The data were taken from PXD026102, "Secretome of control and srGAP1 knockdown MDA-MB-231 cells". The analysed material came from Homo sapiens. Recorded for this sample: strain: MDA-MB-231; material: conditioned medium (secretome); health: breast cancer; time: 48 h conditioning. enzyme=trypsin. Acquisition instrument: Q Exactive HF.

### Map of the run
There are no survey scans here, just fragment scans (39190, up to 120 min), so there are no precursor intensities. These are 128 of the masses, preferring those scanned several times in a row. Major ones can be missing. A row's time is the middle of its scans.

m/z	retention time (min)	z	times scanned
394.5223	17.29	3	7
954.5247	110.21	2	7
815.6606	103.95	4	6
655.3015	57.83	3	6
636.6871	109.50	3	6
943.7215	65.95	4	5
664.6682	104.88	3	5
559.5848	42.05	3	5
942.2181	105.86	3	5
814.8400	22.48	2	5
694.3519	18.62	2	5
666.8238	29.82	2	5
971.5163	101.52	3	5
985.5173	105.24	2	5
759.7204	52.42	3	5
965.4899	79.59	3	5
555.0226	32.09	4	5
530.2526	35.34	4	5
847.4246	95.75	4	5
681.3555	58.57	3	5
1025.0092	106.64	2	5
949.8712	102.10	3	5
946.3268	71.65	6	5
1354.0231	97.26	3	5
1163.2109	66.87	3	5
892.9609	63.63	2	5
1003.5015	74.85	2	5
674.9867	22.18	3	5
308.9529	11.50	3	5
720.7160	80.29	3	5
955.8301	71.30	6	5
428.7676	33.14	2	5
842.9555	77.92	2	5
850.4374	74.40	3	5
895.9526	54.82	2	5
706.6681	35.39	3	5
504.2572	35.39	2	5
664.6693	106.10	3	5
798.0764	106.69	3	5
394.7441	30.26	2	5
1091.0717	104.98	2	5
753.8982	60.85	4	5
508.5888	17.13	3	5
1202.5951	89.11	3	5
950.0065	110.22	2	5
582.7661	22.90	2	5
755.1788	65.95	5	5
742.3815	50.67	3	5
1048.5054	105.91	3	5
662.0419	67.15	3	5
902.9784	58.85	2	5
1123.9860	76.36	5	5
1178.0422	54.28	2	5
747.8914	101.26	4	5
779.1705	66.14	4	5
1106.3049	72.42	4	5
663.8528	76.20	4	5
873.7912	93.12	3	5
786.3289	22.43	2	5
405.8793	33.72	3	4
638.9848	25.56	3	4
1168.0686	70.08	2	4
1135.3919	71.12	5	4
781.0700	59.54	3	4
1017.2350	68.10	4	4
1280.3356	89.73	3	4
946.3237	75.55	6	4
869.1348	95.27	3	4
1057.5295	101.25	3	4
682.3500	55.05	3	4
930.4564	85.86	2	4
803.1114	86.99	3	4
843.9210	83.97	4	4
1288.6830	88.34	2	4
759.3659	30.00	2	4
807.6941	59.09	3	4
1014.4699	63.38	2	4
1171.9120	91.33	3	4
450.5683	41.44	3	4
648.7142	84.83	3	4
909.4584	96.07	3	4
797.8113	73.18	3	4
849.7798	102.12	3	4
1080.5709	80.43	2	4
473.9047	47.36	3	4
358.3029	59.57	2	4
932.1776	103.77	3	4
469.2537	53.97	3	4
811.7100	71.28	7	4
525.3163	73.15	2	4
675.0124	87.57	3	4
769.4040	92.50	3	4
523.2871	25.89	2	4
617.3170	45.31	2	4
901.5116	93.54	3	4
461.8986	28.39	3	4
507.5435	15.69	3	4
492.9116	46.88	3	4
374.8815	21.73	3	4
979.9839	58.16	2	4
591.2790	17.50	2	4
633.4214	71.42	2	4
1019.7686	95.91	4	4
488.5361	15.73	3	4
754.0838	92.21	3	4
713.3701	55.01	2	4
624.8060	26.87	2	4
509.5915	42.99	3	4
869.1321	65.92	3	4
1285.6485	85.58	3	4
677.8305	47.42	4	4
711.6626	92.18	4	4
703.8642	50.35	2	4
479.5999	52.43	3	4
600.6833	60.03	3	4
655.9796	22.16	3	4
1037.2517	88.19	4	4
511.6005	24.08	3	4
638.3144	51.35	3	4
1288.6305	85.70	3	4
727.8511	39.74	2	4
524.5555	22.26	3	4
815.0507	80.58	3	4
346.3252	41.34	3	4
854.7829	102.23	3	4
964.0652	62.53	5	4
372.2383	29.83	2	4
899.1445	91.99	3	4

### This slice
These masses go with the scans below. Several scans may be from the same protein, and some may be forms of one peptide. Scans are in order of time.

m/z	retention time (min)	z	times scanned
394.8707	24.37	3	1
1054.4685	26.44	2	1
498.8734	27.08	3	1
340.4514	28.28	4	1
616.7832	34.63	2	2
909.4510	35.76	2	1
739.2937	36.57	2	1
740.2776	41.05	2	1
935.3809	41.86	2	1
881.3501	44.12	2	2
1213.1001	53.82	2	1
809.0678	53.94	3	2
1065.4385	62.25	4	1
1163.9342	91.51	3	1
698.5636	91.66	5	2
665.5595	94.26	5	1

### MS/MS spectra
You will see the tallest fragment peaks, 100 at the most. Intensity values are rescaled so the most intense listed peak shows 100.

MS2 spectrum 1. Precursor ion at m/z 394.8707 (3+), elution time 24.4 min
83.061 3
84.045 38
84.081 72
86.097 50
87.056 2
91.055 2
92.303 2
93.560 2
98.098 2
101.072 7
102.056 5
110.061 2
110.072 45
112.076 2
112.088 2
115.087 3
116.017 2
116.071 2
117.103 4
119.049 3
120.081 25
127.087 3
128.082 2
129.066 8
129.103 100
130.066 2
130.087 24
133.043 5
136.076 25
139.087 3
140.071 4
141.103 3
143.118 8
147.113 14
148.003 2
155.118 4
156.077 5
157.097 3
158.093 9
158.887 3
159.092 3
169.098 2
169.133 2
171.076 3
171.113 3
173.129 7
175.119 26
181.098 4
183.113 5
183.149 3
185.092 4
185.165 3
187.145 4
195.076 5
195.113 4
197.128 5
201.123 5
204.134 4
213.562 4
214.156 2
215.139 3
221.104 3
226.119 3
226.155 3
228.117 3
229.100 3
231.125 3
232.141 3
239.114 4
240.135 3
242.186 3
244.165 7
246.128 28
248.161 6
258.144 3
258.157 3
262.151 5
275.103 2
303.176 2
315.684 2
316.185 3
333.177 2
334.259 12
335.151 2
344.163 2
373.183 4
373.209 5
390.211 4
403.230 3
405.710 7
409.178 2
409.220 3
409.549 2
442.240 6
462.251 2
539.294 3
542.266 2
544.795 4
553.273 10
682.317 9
Identified fragments: 175.119 -> y1; 262.151 -> y2; 390.211 -> y3; 553.273 -> y4; 682.317 -> y5; 405.710 -> y6++; 462.251 -> y7++; 542.266 -> y8++; 158.093 -> y1-NH3; 84.045 -> Imm-E-H2O; 84.081 -> Imm-K-NH3; 86.097 -> Imm-L/I; 101.072 -> Imm-Q; 102.056 -> Imm-E; 112.088 -> Imm-R-NH3; 133.043 -> Imm-C(cam); 136.076 -> Imm-Y
Match: VC(cam)LKEYQSR [very high, 99%]

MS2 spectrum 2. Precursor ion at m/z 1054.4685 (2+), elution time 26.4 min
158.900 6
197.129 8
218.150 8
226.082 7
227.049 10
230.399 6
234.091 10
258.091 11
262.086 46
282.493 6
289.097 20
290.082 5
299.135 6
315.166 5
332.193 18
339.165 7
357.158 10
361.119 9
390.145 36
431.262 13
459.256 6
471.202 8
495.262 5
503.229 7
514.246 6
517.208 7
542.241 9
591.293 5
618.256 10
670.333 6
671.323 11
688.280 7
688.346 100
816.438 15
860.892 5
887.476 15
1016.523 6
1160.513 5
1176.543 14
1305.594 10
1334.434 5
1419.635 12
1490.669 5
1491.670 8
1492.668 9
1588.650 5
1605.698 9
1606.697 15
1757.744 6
Identified fragments: 218.150 -> y2; 332.193 -> y3; 431.262 -> y4; 591.293 -> y5; 688.346 -> y6; 816.438 -> y7; 887.476 -> y8; 1016.523 -> y9; 1176.543 -> y10; 1305.594 -> y11; 1419.635 -> y12; 1490.669 -> y13; 1605.698 -> y14; 262.086 -> b2; 390.145 -> b3; 503.229 -> b4; 618.256 -> b5; 315.166 -> y3-NH3; 671.323 -> y6-NH3; 234.091 -> a2; 258.091 -> internal-PC(cam); 289.097 -> internal-C(cam)Q; 290.082 -> internal-EC(cam); 357.158 -> internal-PC(cam)V; 361.119 -> internal-C(cam)EA; 471.202 -> internal-PC(cam)VN; 517.208 -> internal-C(cam)QLD; 542.241 -> internal-PC(cam)VNA; 1491.670 -> y13 isotope; 1492.668 -> y13 2nd isotope; 1606.697 -> y14 isotope
Match: TC(cam)QLDANEC(cam)EAKPC(cam)VNAK [very high, 99%]

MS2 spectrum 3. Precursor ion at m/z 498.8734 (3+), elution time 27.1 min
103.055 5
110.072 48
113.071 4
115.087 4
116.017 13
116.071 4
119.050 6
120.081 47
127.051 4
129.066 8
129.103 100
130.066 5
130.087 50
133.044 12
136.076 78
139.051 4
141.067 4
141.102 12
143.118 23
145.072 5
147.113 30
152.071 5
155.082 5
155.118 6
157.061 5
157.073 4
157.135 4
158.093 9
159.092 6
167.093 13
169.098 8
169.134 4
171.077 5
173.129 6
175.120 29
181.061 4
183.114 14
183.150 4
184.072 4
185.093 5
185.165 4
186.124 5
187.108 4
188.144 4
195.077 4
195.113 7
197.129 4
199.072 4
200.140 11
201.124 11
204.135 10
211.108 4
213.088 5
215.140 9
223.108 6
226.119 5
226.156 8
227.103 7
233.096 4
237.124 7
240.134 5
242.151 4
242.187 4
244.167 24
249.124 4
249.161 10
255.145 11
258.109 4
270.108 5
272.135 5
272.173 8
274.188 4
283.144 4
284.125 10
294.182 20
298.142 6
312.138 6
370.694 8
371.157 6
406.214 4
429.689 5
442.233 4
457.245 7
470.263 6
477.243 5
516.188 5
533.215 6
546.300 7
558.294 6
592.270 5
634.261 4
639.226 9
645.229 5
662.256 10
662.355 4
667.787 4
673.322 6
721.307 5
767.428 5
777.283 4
Identified fragments: 147.113 -> y1; 294.182 -> y2; 457.245 -> y3; 558.294 -> y4; 673.322 -> y5; 667.787 -> y10++; 533.215 -> b4; 662.256 -> b5; 129.103 -> y1-H2O; 130.087 -> y1-NH3; 516.188 -> b4-NH3; 645.229 -> b5-NH3; 133.044 -> a1; 634.261 -> a5; 120.081 -> Imm-F; 136.076 -> Imm-Y
Match: C(cam)TRDEC(cam)DTYFK [very high, 99%]

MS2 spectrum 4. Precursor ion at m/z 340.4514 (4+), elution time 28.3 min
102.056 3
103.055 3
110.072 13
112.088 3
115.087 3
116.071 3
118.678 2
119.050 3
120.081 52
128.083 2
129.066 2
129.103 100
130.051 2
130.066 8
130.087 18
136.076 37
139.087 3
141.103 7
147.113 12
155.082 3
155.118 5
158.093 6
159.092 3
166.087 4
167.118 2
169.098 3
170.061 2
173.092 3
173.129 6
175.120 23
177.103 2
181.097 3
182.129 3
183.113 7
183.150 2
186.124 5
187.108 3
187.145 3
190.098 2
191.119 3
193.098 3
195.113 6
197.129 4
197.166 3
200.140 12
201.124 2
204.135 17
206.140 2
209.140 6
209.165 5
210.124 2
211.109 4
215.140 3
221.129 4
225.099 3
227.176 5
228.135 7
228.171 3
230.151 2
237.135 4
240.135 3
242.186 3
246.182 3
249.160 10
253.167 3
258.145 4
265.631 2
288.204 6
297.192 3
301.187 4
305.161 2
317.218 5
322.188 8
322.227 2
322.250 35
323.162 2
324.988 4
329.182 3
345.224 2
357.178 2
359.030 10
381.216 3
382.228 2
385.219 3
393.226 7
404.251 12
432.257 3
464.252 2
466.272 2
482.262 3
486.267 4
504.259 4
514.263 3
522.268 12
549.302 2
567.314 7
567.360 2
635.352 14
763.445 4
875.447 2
Identified fragments: 175.120 -> y1; 322.188 -> y2; 393.226 -> y3; 522.268 -> y4; 635.352 -> y5; 763.445 -> y6; 382.228 -> y6++; 466.272 -> y8++; 228.171 -> b2; 158.093 -> y1-NH3; 305.161 -> y2-NH3; 504.259 -> y4-H2O; 141.103 -> b3-H2O++; 297.192 -> internal-PAK; 329.182 -> internal-KAE; 102.056 -> Imm-E; 112.088 -> Imm-R-NH3; 120.081 -> Imm-F
Match: VKAEPAKIEAFR [very high, 99%]

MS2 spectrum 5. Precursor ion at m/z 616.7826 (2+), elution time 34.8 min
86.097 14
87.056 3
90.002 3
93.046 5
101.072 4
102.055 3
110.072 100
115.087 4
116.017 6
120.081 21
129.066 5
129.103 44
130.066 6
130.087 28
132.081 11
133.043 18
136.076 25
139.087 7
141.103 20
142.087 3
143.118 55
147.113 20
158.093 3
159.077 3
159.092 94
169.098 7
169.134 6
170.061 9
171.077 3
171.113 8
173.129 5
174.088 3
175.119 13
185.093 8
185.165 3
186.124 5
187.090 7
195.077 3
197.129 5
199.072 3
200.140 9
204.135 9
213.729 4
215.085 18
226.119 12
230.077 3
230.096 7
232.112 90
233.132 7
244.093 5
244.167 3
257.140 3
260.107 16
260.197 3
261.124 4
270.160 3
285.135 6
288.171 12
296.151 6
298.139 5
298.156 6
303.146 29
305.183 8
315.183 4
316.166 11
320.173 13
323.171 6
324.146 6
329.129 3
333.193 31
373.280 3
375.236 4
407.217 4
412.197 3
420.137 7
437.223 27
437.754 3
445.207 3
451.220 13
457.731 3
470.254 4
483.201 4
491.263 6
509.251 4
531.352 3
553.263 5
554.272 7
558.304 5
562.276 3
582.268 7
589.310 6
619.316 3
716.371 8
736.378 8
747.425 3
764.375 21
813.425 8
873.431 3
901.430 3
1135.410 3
Identified fragments: 147.113 -> y1; 204.135 -> y2; 305.183 -> y3; 491.263 -> y4; 619.316 -> y5; 716.371 -> y6; 813.425 -> y7; 407.217 -> y7++; 260.107 -> b2; 420.137 -> b3; 129.103 -> y1-H2O; 130.087 -> y1-NH3; 186.124 -> y2-H2O; 133.043 -> a1; 232.112 -> a2; 323.171 -> internal-PPQ; 412.197 -> internal-PQW; 483.201 -> internal-C(cam)PPQ; 509.251 -> internal-PPQW; 101.072 -> Imm-Q; 159.092 -> Imm-W
Match: C(cam)VC(cam)PPQWTGK [very high, 99%]

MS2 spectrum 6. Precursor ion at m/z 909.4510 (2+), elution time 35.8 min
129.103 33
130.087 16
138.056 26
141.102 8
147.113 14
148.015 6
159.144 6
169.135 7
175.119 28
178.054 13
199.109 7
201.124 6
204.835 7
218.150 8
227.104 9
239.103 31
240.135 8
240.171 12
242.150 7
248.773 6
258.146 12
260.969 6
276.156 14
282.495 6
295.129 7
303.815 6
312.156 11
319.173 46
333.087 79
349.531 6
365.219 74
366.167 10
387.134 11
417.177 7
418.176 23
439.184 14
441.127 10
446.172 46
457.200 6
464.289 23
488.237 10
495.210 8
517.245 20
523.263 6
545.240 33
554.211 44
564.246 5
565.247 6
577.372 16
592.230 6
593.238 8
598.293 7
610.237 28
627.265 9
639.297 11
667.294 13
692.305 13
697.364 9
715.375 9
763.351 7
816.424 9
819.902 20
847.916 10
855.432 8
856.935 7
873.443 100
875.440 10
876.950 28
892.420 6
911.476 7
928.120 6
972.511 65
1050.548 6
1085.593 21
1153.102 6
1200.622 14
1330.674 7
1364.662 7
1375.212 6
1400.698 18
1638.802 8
Identified fragments: 175.119 -> y1; 873.443 -> y8; 1330.674 -> y12; 488.237 -> b4; 715.375 -> b6; 1200.622 -> b11; 855.432 -> y8-H2O; 240.135 -> b2-NH3; 697.364 -> b6-H2O
Match: KQC(cam)ANLETAIADAEQR [very low, 35%]

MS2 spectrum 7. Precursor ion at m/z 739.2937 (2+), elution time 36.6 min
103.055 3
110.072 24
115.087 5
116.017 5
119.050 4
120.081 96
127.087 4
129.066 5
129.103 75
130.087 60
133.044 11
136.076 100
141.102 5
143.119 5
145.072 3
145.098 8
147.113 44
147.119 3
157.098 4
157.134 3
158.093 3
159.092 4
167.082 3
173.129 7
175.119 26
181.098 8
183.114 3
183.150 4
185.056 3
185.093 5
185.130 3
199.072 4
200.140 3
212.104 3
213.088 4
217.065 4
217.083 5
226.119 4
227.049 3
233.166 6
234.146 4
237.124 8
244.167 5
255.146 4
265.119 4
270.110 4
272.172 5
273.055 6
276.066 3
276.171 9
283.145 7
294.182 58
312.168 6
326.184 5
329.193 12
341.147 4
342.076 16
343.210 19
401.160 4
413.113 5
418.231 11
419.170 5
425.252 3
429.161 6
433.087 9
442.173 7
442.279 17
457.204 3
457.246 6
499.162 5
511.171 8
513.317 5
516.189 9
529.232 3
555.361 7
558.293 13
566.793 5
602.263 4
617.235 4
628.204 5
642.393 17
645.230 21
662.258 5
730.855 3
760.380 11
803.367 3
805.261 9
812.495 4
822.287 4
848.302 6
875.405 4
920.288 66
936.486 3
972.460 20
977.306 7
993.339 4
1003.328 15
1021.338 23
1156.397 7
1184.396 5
Compared with scan 3, the neutral mass is about 17.03 Da lighter. Shared peaks include scan 3's y1, y2, y3 and y4. Moved by the same mass: that scan's b4 to 516.189, b5 to 645.230.
Identified fragments: 147.113 -> y1; 294.182 -> y2; 457.246 -> y3; 558.293 -> y4; 401.160 -> b3; 516.189 -> b4; 645.230 -> b5; 805.261 -> b6; 920.288 -> b7; 1021.338 -> b8; 511.171 -> b8++; 1184.396 -> b9; 129.103 -> y1-H2O; 130.087 -> y1-NH3; 276.171 -> y2-H2O; 227.049 -> b2-H2O; 499.162 -> b4-NH3; 628.204 -> b5-NH3; 1003.328 -> b8-H2O; 116.017 -> a1; 217.065 -> a2; 617.235 -> a5; 993.339 -> a8; 1156.397 -> a9; 199.072 -> internal-DT-H2O; 217.083 -> internal-DT; 237.124 -> internal-TY-CO; 265.119 -> internal-TY; 276.066 -> internal-C(cam)D; 120.081 -> Imm-F; 133.044 -> Imm-C(cam); 136.076 -> Imm-Y
Match: C(pyrocam)TRDEC(cam)DTYFK [moderate, 75%]

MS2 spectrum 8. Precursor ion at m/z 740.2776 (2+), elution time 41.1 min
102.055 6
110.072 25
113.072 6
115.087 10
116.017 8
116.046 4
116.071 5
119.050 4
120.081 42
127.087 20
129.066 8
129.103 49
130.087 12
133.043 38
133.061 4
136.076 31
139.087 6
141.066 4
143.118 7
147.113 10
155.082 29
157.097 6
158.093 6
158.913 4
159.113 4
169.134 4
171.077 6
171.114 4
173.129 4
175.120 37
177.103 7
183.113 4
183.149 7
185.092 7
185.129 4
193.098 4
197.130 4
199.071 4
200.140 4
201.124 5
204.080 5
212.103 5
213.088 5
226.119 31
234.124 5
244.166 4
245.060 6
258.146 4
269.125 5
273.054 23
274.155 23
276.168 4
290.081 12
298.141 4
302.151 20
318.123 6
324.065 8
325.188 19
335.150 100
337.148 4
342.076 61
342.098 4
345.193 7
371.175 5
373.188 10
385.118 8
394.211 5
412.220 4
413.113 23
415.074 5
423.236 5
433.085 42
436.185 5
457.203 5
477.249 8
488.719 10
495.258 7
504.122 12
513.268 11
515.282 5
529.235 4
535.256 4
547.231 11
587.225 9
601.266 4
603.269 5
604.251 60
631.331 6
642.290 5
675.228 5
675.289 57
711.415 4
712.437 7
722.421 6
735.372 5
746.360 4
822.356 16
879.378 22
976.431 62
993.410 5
Identified fragments: 175.120 -> y1; 335.150 -> y2; 547.231 -> y4; 604.251 -> y5; 675.289 -> y6; 822.356 -> y7; 879.378 -> y8; 976.431 -> y9; 488.719 -> y9++; 273.054 -> b2; 433.085 -> b3; 504.122 -> b4; 158.093 -> y1-NH3; 318.123 -> y2-NH3; 587.225 -> y5-NH3; 415.074 -> b3-H2O; 116.017 -> a1; 245.060 -> a2; 127.087 -> internal-PG-CO; 129.066 -> internal-AG; 155.082 -> internal-PG; 185.092 -> internal-PD-CO; 213.088 -> internal-PD; 226.119 -> internal-APG; 290.081 -> internal-EC(cam); 302.151 -> internal-PGF; 373.188 -> internal-APGF; 102.055 -> Imm-E; 120.081 -> Imm-F; 133.043 -> Imm-C(cam)
Match: C(pyrocam)EC(cam)APGFAGPDC(cam)R [moderate, 75%]

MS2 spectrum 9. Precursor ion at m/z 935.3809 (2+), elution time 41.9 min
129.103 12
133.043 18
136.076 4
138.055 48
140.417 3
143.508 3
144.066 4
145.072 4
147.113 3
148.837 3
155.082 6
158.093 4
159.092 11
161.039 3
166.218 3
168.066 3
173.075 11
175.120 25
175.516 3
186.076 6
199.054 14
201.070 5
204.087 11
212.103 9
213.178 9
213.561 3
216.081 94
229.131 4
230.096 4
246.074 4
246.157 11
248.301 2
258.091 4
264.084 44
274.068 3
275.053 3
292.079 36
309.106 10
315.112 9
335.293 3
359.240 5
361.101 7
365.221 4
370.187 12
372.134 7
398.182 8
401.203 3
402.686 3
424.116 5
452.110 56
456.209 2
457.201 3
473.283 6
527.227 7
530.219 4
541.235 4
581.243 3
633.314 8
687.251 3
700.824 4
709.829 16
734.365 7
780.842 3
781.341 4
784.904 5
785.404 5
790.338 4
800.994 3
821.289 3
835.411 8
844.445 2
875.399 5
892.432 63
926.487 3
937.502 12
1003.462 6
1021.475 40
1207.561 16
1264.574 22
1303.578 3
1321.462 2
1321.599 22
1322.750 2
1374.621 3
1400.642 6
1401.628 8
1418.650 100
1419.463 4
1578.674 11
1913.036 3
Identified fragments: 175.120 -> y1; 246.157 -> y2; 359.240 -> y3; 473.283 -> y4; 633.314 -> y5; 734.365 -> y6; 835.411 -> y7; 892.432 -> y8; 1021.475 -> y9; 1207.561 -> y10; 1264.574 -> y11; 1321.599 -> y12; 1418.650 -> y13; 709.829 -> y13++; 1578.674 -> y14; 292.079 -> b2; 452.110 -> b3; 158.093 -> y1-NH3; 229.131 -> y2-NH3; 875.399 -> y8-NH3; 1003.462 -> y9-H2O; 1303.578 -> y12-H2O; 1400.642 -> y13-H2O; 1401.628 -> y13-NH3; 700.824 -> y13-H2O++; 780.842 -> y14-H2O++; 274.068 -> b2-H2O; 133.043 -> a1; 264.084 -> a2; 424.116 -> a3; 155.082 -> internal-PG; 212.103 -> internal-PGG; 230.096 -> internal-C(cam)P-CO; 258.091 -> internal-C(cam)P; 315.112 -> internal-C(cam)PG; 372.134 -> internal-C(cam)PGG; 398.182 -> internal-PGGW; 527.227 -> internal-PGGWE; 159.092 -> Imm-W; 781.341 -> y14-H2O++ isotope
Match: C(cam)MC(cam)PGGWEGTTC(cam)NIAR [very high, 99%]

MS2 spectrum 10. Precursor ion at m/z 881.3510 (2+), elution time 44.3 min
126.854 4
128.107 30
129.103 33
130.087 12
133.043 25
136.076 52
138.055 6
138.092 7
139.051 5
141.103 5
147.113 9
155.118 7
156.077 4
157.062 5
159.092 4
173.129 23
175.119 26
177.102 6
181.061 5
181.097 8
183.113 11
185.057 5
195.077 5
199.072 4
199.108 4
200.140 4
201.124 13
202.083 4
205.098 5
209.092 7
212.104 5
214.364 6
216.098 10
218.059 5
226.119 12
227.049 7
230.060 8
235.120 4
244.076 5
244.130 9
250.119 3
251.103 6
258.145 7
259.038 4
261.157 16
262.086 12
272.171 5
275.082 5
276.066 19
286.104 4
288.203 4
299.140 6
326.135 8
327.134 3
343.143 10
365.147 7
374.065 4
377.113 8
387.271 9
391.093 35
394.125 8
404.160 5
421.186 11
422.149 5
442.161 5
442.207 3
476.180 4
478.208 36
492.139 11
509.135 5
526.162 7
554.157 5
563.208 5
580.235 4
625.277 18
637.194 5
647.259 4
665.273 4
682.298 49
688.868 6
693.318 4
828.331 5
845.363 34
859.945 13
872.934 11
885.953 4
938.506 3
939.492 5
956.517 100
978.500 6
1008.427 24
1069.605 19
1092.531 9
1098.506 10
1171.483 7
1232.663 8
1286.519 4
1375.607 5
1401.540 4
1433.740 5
Identified fragments: 147.113 -> y1; 261.157 -> y2; 421.186 -> y3; 478.208 -> y4; 625.277 -> y5; 682.298 -> y6; 845.363 -> y7; 1008.427 -> y8; 1171.483 -> y9; 1286.519 -> y10; 1401.540 -> y11; 201.124 -> b2; 476.180 -> b4; 129.103 -> y1-H2O; 130.087 -> y1-NH3; 244.130 -> y2-NH3; 404.160 -> y3-NH3; 665.273 -> y6-NH3; 828.331 -> y7-NH3; 183.113 -> b2-H2O; 343.143 -> b3-H2O; 173.129 -> a2; 377.113 -> internal-TC(cam)D; 391.093 -> internal-C(cam)DD; 394.125 -> internal-DDY; 422.149 -> internal-GFGC(cam); 442.161 -> internal-DYY; 492.139 -> internal-TC(cam)DD; 554.157 -> internal-C(cam)DDY; 133.043 -> Imm-C(cam); 136.076 -> Imm-Y
Match: VTC(cam)DDYYYGFGC(cam)NK [very high, 99%]

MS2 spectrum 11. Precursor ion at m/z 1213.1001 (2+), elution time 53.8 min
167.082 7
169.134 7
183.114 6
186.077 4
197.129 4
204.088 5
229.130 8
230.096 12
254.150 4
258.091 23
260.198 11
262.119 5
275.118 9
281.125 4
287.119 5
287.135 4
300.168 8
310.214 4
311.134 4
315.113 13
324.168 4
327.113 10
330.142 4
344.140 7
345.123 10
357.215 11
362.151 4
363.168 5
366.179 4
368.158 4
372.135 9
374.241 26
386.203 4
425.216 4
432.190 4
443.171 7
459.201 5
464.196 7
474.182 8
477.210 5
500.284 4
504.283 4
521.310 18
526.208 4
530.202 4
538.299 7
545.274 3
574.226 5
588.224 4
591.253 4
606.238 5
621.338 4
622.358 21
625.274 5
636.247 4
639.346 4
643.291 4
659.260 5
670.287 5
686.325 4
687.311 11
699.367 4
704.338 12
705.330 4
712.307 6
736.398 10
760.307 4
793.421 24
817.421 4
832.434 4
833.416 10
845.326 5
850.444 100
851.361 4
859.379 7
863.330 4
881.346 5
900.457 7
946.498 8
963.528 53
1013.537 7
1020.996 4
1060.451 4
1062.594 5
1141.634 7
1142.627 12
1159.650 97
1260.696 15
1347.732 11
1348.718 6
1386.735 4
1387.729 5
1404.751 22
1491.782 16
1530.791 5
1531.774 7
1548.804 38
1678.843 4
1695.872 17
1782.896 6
Identified fragments: 260.198 -> y2; 374.241 -> y3; 521.310 -> y4; 622.358 -> y5; 736.398 -> y6; 793.421 -> y7; 850.444 -> y8; 963.528 -> y9; 1062.594 -> y10; 1159.650 -> y11; 1260.696 -> y12; 1347.732 -> y13; 1404.751 -> y14; 1491.782 -> y15; 1548.804 -> y16; 1695.872 -> y17; 1782.896 -> y18; 386.203 -> b5; 643.291 -> b7; 357.215 -> y3-NH3; 504.283 -> y4-NH3; 832.434 -> y8-H2O; 833.416 -> y8-NH3; 946.498 -> y9-NH3; 1141.634 -> y11-H2O; 1142.627 -> y11-NH3; 1386.735 -> y14-H2O; 1387.729 -> y14-NH3; 1530.791 -> y16-H2O; 1531.774 -> y16-NH3; 1678.843 -> y17-NH3; 183.114 -> b2-H2O; 254.150 -> b3-H2O; 625.274 -> b7-H2O; 712.307 -> b8-H2O; 859.379 -> b9-H2O; 1060.451 -> b12-H2O; 169.134 -> internal-PV-CO; 197.129 -> internal-PV; 230.096 -> internal-PC(cam)-CO; 258.091 -> internal-PC(cam); 262.119 -> internal-FN; 287.135 -> internal-TAGG; 310.214 -> internal-PVI; 315.113 -> internal-GPC(cam); 327.113 -> internal-PC(cam)S-H2O; 330.142 -> internal-GGNT; 345.123 -> internal-PC(cam)S; 363.168 -> internal-NTF; 372.135 -> internal-GGPC(cam); 477.210 -> internal-NTFN; 538.299 -> internal-PVIGGN; 636.247 -> internal-PC(cam)SFGS
Match: VTAGGPC(cam)SFGSGSTPVIGGNTFNLK [very high, 99%]

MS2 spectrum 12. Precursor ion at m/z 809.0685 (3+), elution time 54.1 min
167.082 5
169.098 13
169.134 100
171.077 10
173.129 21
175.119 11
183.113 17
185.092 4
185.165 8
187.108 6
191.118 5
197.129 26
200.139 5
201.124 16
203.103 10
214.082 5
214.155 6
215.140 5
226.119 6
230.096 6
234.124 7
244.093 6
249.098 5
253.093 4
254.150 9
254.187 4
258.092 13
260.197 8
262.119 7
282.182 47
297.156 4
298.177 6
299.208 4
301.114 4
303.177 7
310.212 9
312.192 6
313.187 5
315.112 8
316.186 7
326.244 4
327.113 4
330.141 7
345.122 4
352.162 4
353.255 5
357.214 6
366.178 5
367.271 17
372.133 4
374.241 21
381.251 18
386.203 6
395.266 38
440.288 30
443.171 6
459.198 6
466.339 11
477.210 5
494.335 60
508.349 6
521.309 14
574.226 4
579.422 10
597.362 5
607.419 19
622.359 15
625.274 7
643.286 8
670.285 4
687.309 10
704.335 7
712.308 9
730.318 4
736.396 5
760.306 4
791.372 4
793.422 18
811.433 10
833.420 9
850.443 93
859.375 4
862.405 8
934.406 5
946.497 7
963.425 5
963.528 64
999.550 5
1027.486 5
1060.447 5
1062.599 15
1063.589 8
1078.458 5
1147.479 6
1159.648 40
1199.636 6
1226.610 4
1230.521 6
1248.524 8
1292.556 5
Same neutral mass as scan 11, in a different charge state and at about the same time. Recurring here: that scan's y4, y5, y6, y7, y8, y9, y10 and y11.
Identified fragments: 260.197 -> y2; 374.241 -> y3; 521.309 -> y4; 622.359 -> y5; 736.396 -> y6; 793.422 -> y7; 850.443 -> y8; 963.528 -> y9; 1062.599 -> y10; 1159.648 -> y11; 201.124 -> b2; 386.203 -> b5; 643.286 -> b7; 730.318 -> b8; 934.406 -> b10; 1078.458 -> b12; 357.214 -> y3-NH3; 833.420 -> y8-NH3; 946.497 -> y9-NH3; 183.113 -> b2-H2O; 254.150 -> b3-H2O; 625.274 -> b7-H2O; 712.308 -> b8-H2O; 859.375 -> b9-H2O; 1060.447 -> b12-H2O; 1147.479 -> b13-H2O; 1248.524 -> b14-H2O; 173.129 -> a2; 298.177 -> internal-TPV; 310.212 -> internal-PVI; 315.112 -> internal-GPC(cam); 327.113 -> internal-PC(cam)S-H2O; 330.141 -> internal-GGNT; 345.122 -> internal-PC(cam)S; 372.133 -> internal-GGPC(cam); 477.210 -> internal-NTFN
Match: VTAGGPC(cam)SFGSGSTPVIGGNTFNLK [very high, 99%]

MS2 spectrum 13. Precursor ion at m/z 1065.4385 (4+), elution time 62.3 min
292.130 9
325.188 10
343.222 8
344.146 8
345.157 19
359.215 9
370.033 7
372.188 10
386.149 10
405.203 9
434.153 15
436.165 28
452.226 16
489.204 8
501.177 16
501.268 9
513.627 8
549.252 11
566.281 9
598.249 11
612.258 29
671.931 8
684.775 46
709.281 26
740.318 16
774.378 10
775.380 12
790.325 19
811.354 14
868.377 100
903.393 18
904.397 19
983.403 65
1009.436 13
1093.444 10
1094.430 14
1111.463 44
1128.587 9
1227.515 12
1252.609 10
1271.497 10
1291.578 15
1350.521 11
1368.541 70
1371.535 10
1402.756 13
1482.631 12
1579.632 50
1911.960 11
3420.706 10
Identified fragments: 452.226 -> y3; 612.258 -> y4; 740.318 -> y5; 811.354 -> y6; 868.377 -> y7; 983.403 -> y8; 1271.497 -> y10; 1368.541 -> y11; 684.775 -> y11++; 1579.632 -> y13; 790.325 -> y13++; 436.165 -> b3; 549.252 -> b4; 709.281 -> b5; 1111.463 -> b9; 292.130 -> internal-GFS; 344.146 -> internal-DID; 372.188 -> internal-SGNL; 386.149 -> internal-PC(cam)Q; 434.153 -> internal-C(cam)LC(cam); 501.177 -> internal-C(cam)EPN
Match: FQC(cam)LC(cam)PTGFSGNLC(cam)QLDIDYC(cam)EPNPC(cam)QN(deam)GAQC(cam)YNR with an M+1 precursor [high, 90%]

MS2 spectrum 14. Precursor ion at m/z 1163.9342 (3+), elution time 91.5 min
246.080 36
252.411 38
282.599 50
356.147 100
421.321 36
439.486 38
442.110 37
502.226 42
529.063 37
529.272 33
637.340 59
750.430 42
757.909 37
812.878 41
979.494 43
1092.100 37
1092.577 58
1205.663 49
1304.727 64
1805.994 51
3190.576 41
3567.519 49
Identified fragments: 529.272 -> y5; 979.494 -> y9; 1092.577 -> y10; 1205.663 -> y11; 1304.727 -> y12; 1805.994 -> y17; 356.147 -> internal-PEE
Match: YGTPEELQELVDTAHSMGIIVLLDVVHSHASK with an M+1 precursor [low, 60%]

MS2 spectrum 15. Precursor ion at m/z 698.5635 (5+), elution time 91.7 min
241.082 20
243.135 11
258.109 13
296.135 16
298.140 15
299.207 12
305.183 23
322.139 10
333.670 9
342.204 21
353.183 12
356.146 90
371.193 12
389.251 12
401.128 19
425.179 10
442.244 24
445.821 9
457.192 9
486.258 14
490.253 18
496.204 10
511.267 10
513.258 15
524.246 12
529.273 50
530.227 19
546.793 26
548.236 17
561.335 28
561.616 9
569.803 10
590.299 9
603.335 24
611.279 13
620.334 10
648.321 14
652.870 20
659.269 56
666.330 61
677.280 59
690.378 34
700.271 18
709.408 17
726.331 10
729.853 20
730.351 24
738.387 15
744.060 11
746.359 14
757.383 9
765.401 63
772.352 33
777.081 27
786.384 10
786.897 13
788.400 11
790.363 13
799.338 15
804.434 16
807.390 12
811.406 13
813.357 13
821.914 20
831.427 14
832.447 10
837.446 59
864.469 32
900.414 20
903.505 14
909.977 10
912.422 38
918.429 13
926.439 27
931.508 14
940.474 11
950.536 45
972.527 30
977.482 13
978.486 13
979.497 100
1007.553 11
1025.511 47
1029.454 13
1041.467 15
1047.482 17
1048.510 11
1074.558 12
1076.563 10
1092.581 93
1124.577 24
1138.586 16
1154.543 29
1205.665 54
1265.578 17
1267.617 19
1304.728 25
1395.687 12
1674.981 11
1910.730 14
Identified fragments: 305.183 -> y3; 442.244 -> y4; 529.273 -> y5; 666.330 -> y6; 333.670 -> y6++; 765.401 -> y7; 864.469 -> y8; 979.497 -> y9; 490.253 -> y9++; 1092.581 -> y10; 546.793 -> y10++; 1205.665 -> y11; 603.335 -> y11++; 1304.728 -> y12; 652.870 -> y12++; 709.408 -> y13++; 903.505 -> y17++; 1007.553 -> y19++; 744.060 -> y21+++; 777.081 -> y22+++; 322.139 -> b3; 548.236 -> b5; 677.280 -> b6; 790.363 -> b7; 918.429 -> b8; 511.267 -> y5-H2O; 648.321 -> y6-H2O; 1074.558 -> y10-H2O; 530.227 -> b5-H2O; 659.269 -> b6-H2O; 772.352 -> b7-H2O; 900.414 -> b8-H2O; 1029.454 -> b9-H2O; 243.135 -> internal-EL; 258.109 -> internal-QE; 296.135 -> internal-AHS; 342.204 -> internal-ELV; 353.183 -> internal-ELQ-H2O; 356.146 -> internal-PEE; 371.193 -> internal-ELQ; 425.179 -> internal-DTAH; 457.192 -> internal-TPEE; 726.331 -> internal-PEELQE
Match: YGTPEELQELVDTAHSMGIIVLLDVVHSHASK [very high, 99%]

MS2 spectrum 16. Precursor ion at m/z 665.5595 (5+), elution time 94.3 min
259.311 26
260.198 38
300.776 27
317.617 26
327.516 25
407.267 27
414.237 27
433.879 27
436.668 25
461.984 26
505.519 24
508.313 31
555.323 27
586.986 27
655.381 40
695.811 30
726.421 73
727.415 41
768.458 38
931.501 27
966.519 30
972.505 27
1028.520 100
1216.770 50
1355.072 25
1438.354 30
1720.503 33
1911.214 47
Identified fragments: 260.198 -> y2; 407.267 -> y3; 508.313 -> y4; 726.421 -> y6; 1028.520 -> y10; 414.237 -> b4; 655.381 -> b6; 768.458 -> b7; 555.323 -> b10++
Match: VADKIQLINNMLDKVNEMIIGGGMAFTFLK [high, 90%]

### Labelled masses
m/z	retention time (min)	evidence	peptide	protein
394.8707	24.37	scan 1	VC(cam)LKEYQSR	JAG1
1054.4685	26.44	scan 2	TC(cam)QLDANEC(cam)EAKPC(cam)VNAK	JAG1
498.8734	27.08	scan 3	C(cam)TRDEC(cam)DTYFK	JAG1
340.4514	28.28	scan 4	VKAEPAKIEAFR	PGK1
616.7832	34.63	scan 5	C(cam)VC(cam)PPQWTGK	JAG1
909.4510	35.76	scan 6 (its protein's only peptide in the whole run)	KQC(cam)ANLETAIADAEQR (only a guess)	KRT73 (or a close relative), a contaminant, if the peptide is right (rests on one peptide)
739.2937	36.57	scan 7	C(pyrocam)TRDEC(cam)DTYFK (uncertain)	JAG1, if the peptide is right
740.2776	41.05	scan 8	C(pyrocam)EC(cam)APGFAGPDC(cam)R (uncertain)	JAG1 (or a close relative), if the peptide is right
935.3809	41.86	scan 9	C(cam)MC(cam)PGGWEGTTC(cam)NIAR	JAG1
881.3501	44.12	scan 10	VTC(cam)DDYYYGFGC(cam)NK	JAG1
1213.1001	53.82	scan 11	VTAGGPC(cam)SFGSGSTPVIGGNTFNLK	JAG1
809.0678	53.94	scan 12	VTAGGPC(cam)SFGSGSTPVIGGNTFNLK	JAG1
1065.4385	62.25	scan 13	FQC(cam)LC(cam)PTGFSGNLC(cam)QLDIDYC(cam)EPNPC(cam)QN(deam)GAQC(cam)YNR with an M+1 precursor	JAG1
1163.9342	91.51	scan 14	YGTPEELQELVDTAHSMGIIVLLDVVHSHASK with an M+1 precursor (uncertain)	GBE1, if the peptide is right
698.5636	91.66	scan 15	YGTPEELQELVDTAHSMGIIVLLDVVHSHASK	GBE1
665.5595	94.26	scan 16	VADKIQLINNMLDKVNEMIIGGGMAFTFLK	PGK1

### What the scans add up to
- Scans 1, 2, 3, 5, 9, 10, 11, 12 and 13: 8 peptides of Protein jagged-1 (JAG1, P78504). These scans cover residues 66-110, 185-198, 398-425, 509-543 and 729-744 of its 1218 residues. Scans 7 and 8 may belong here too.
- Scans 4 and 16: 2 peptides of Phosphoglycerate kinase 1 (PGK1, P00558). These scans cover residues 140-151 and 217-246 of its 417 residues.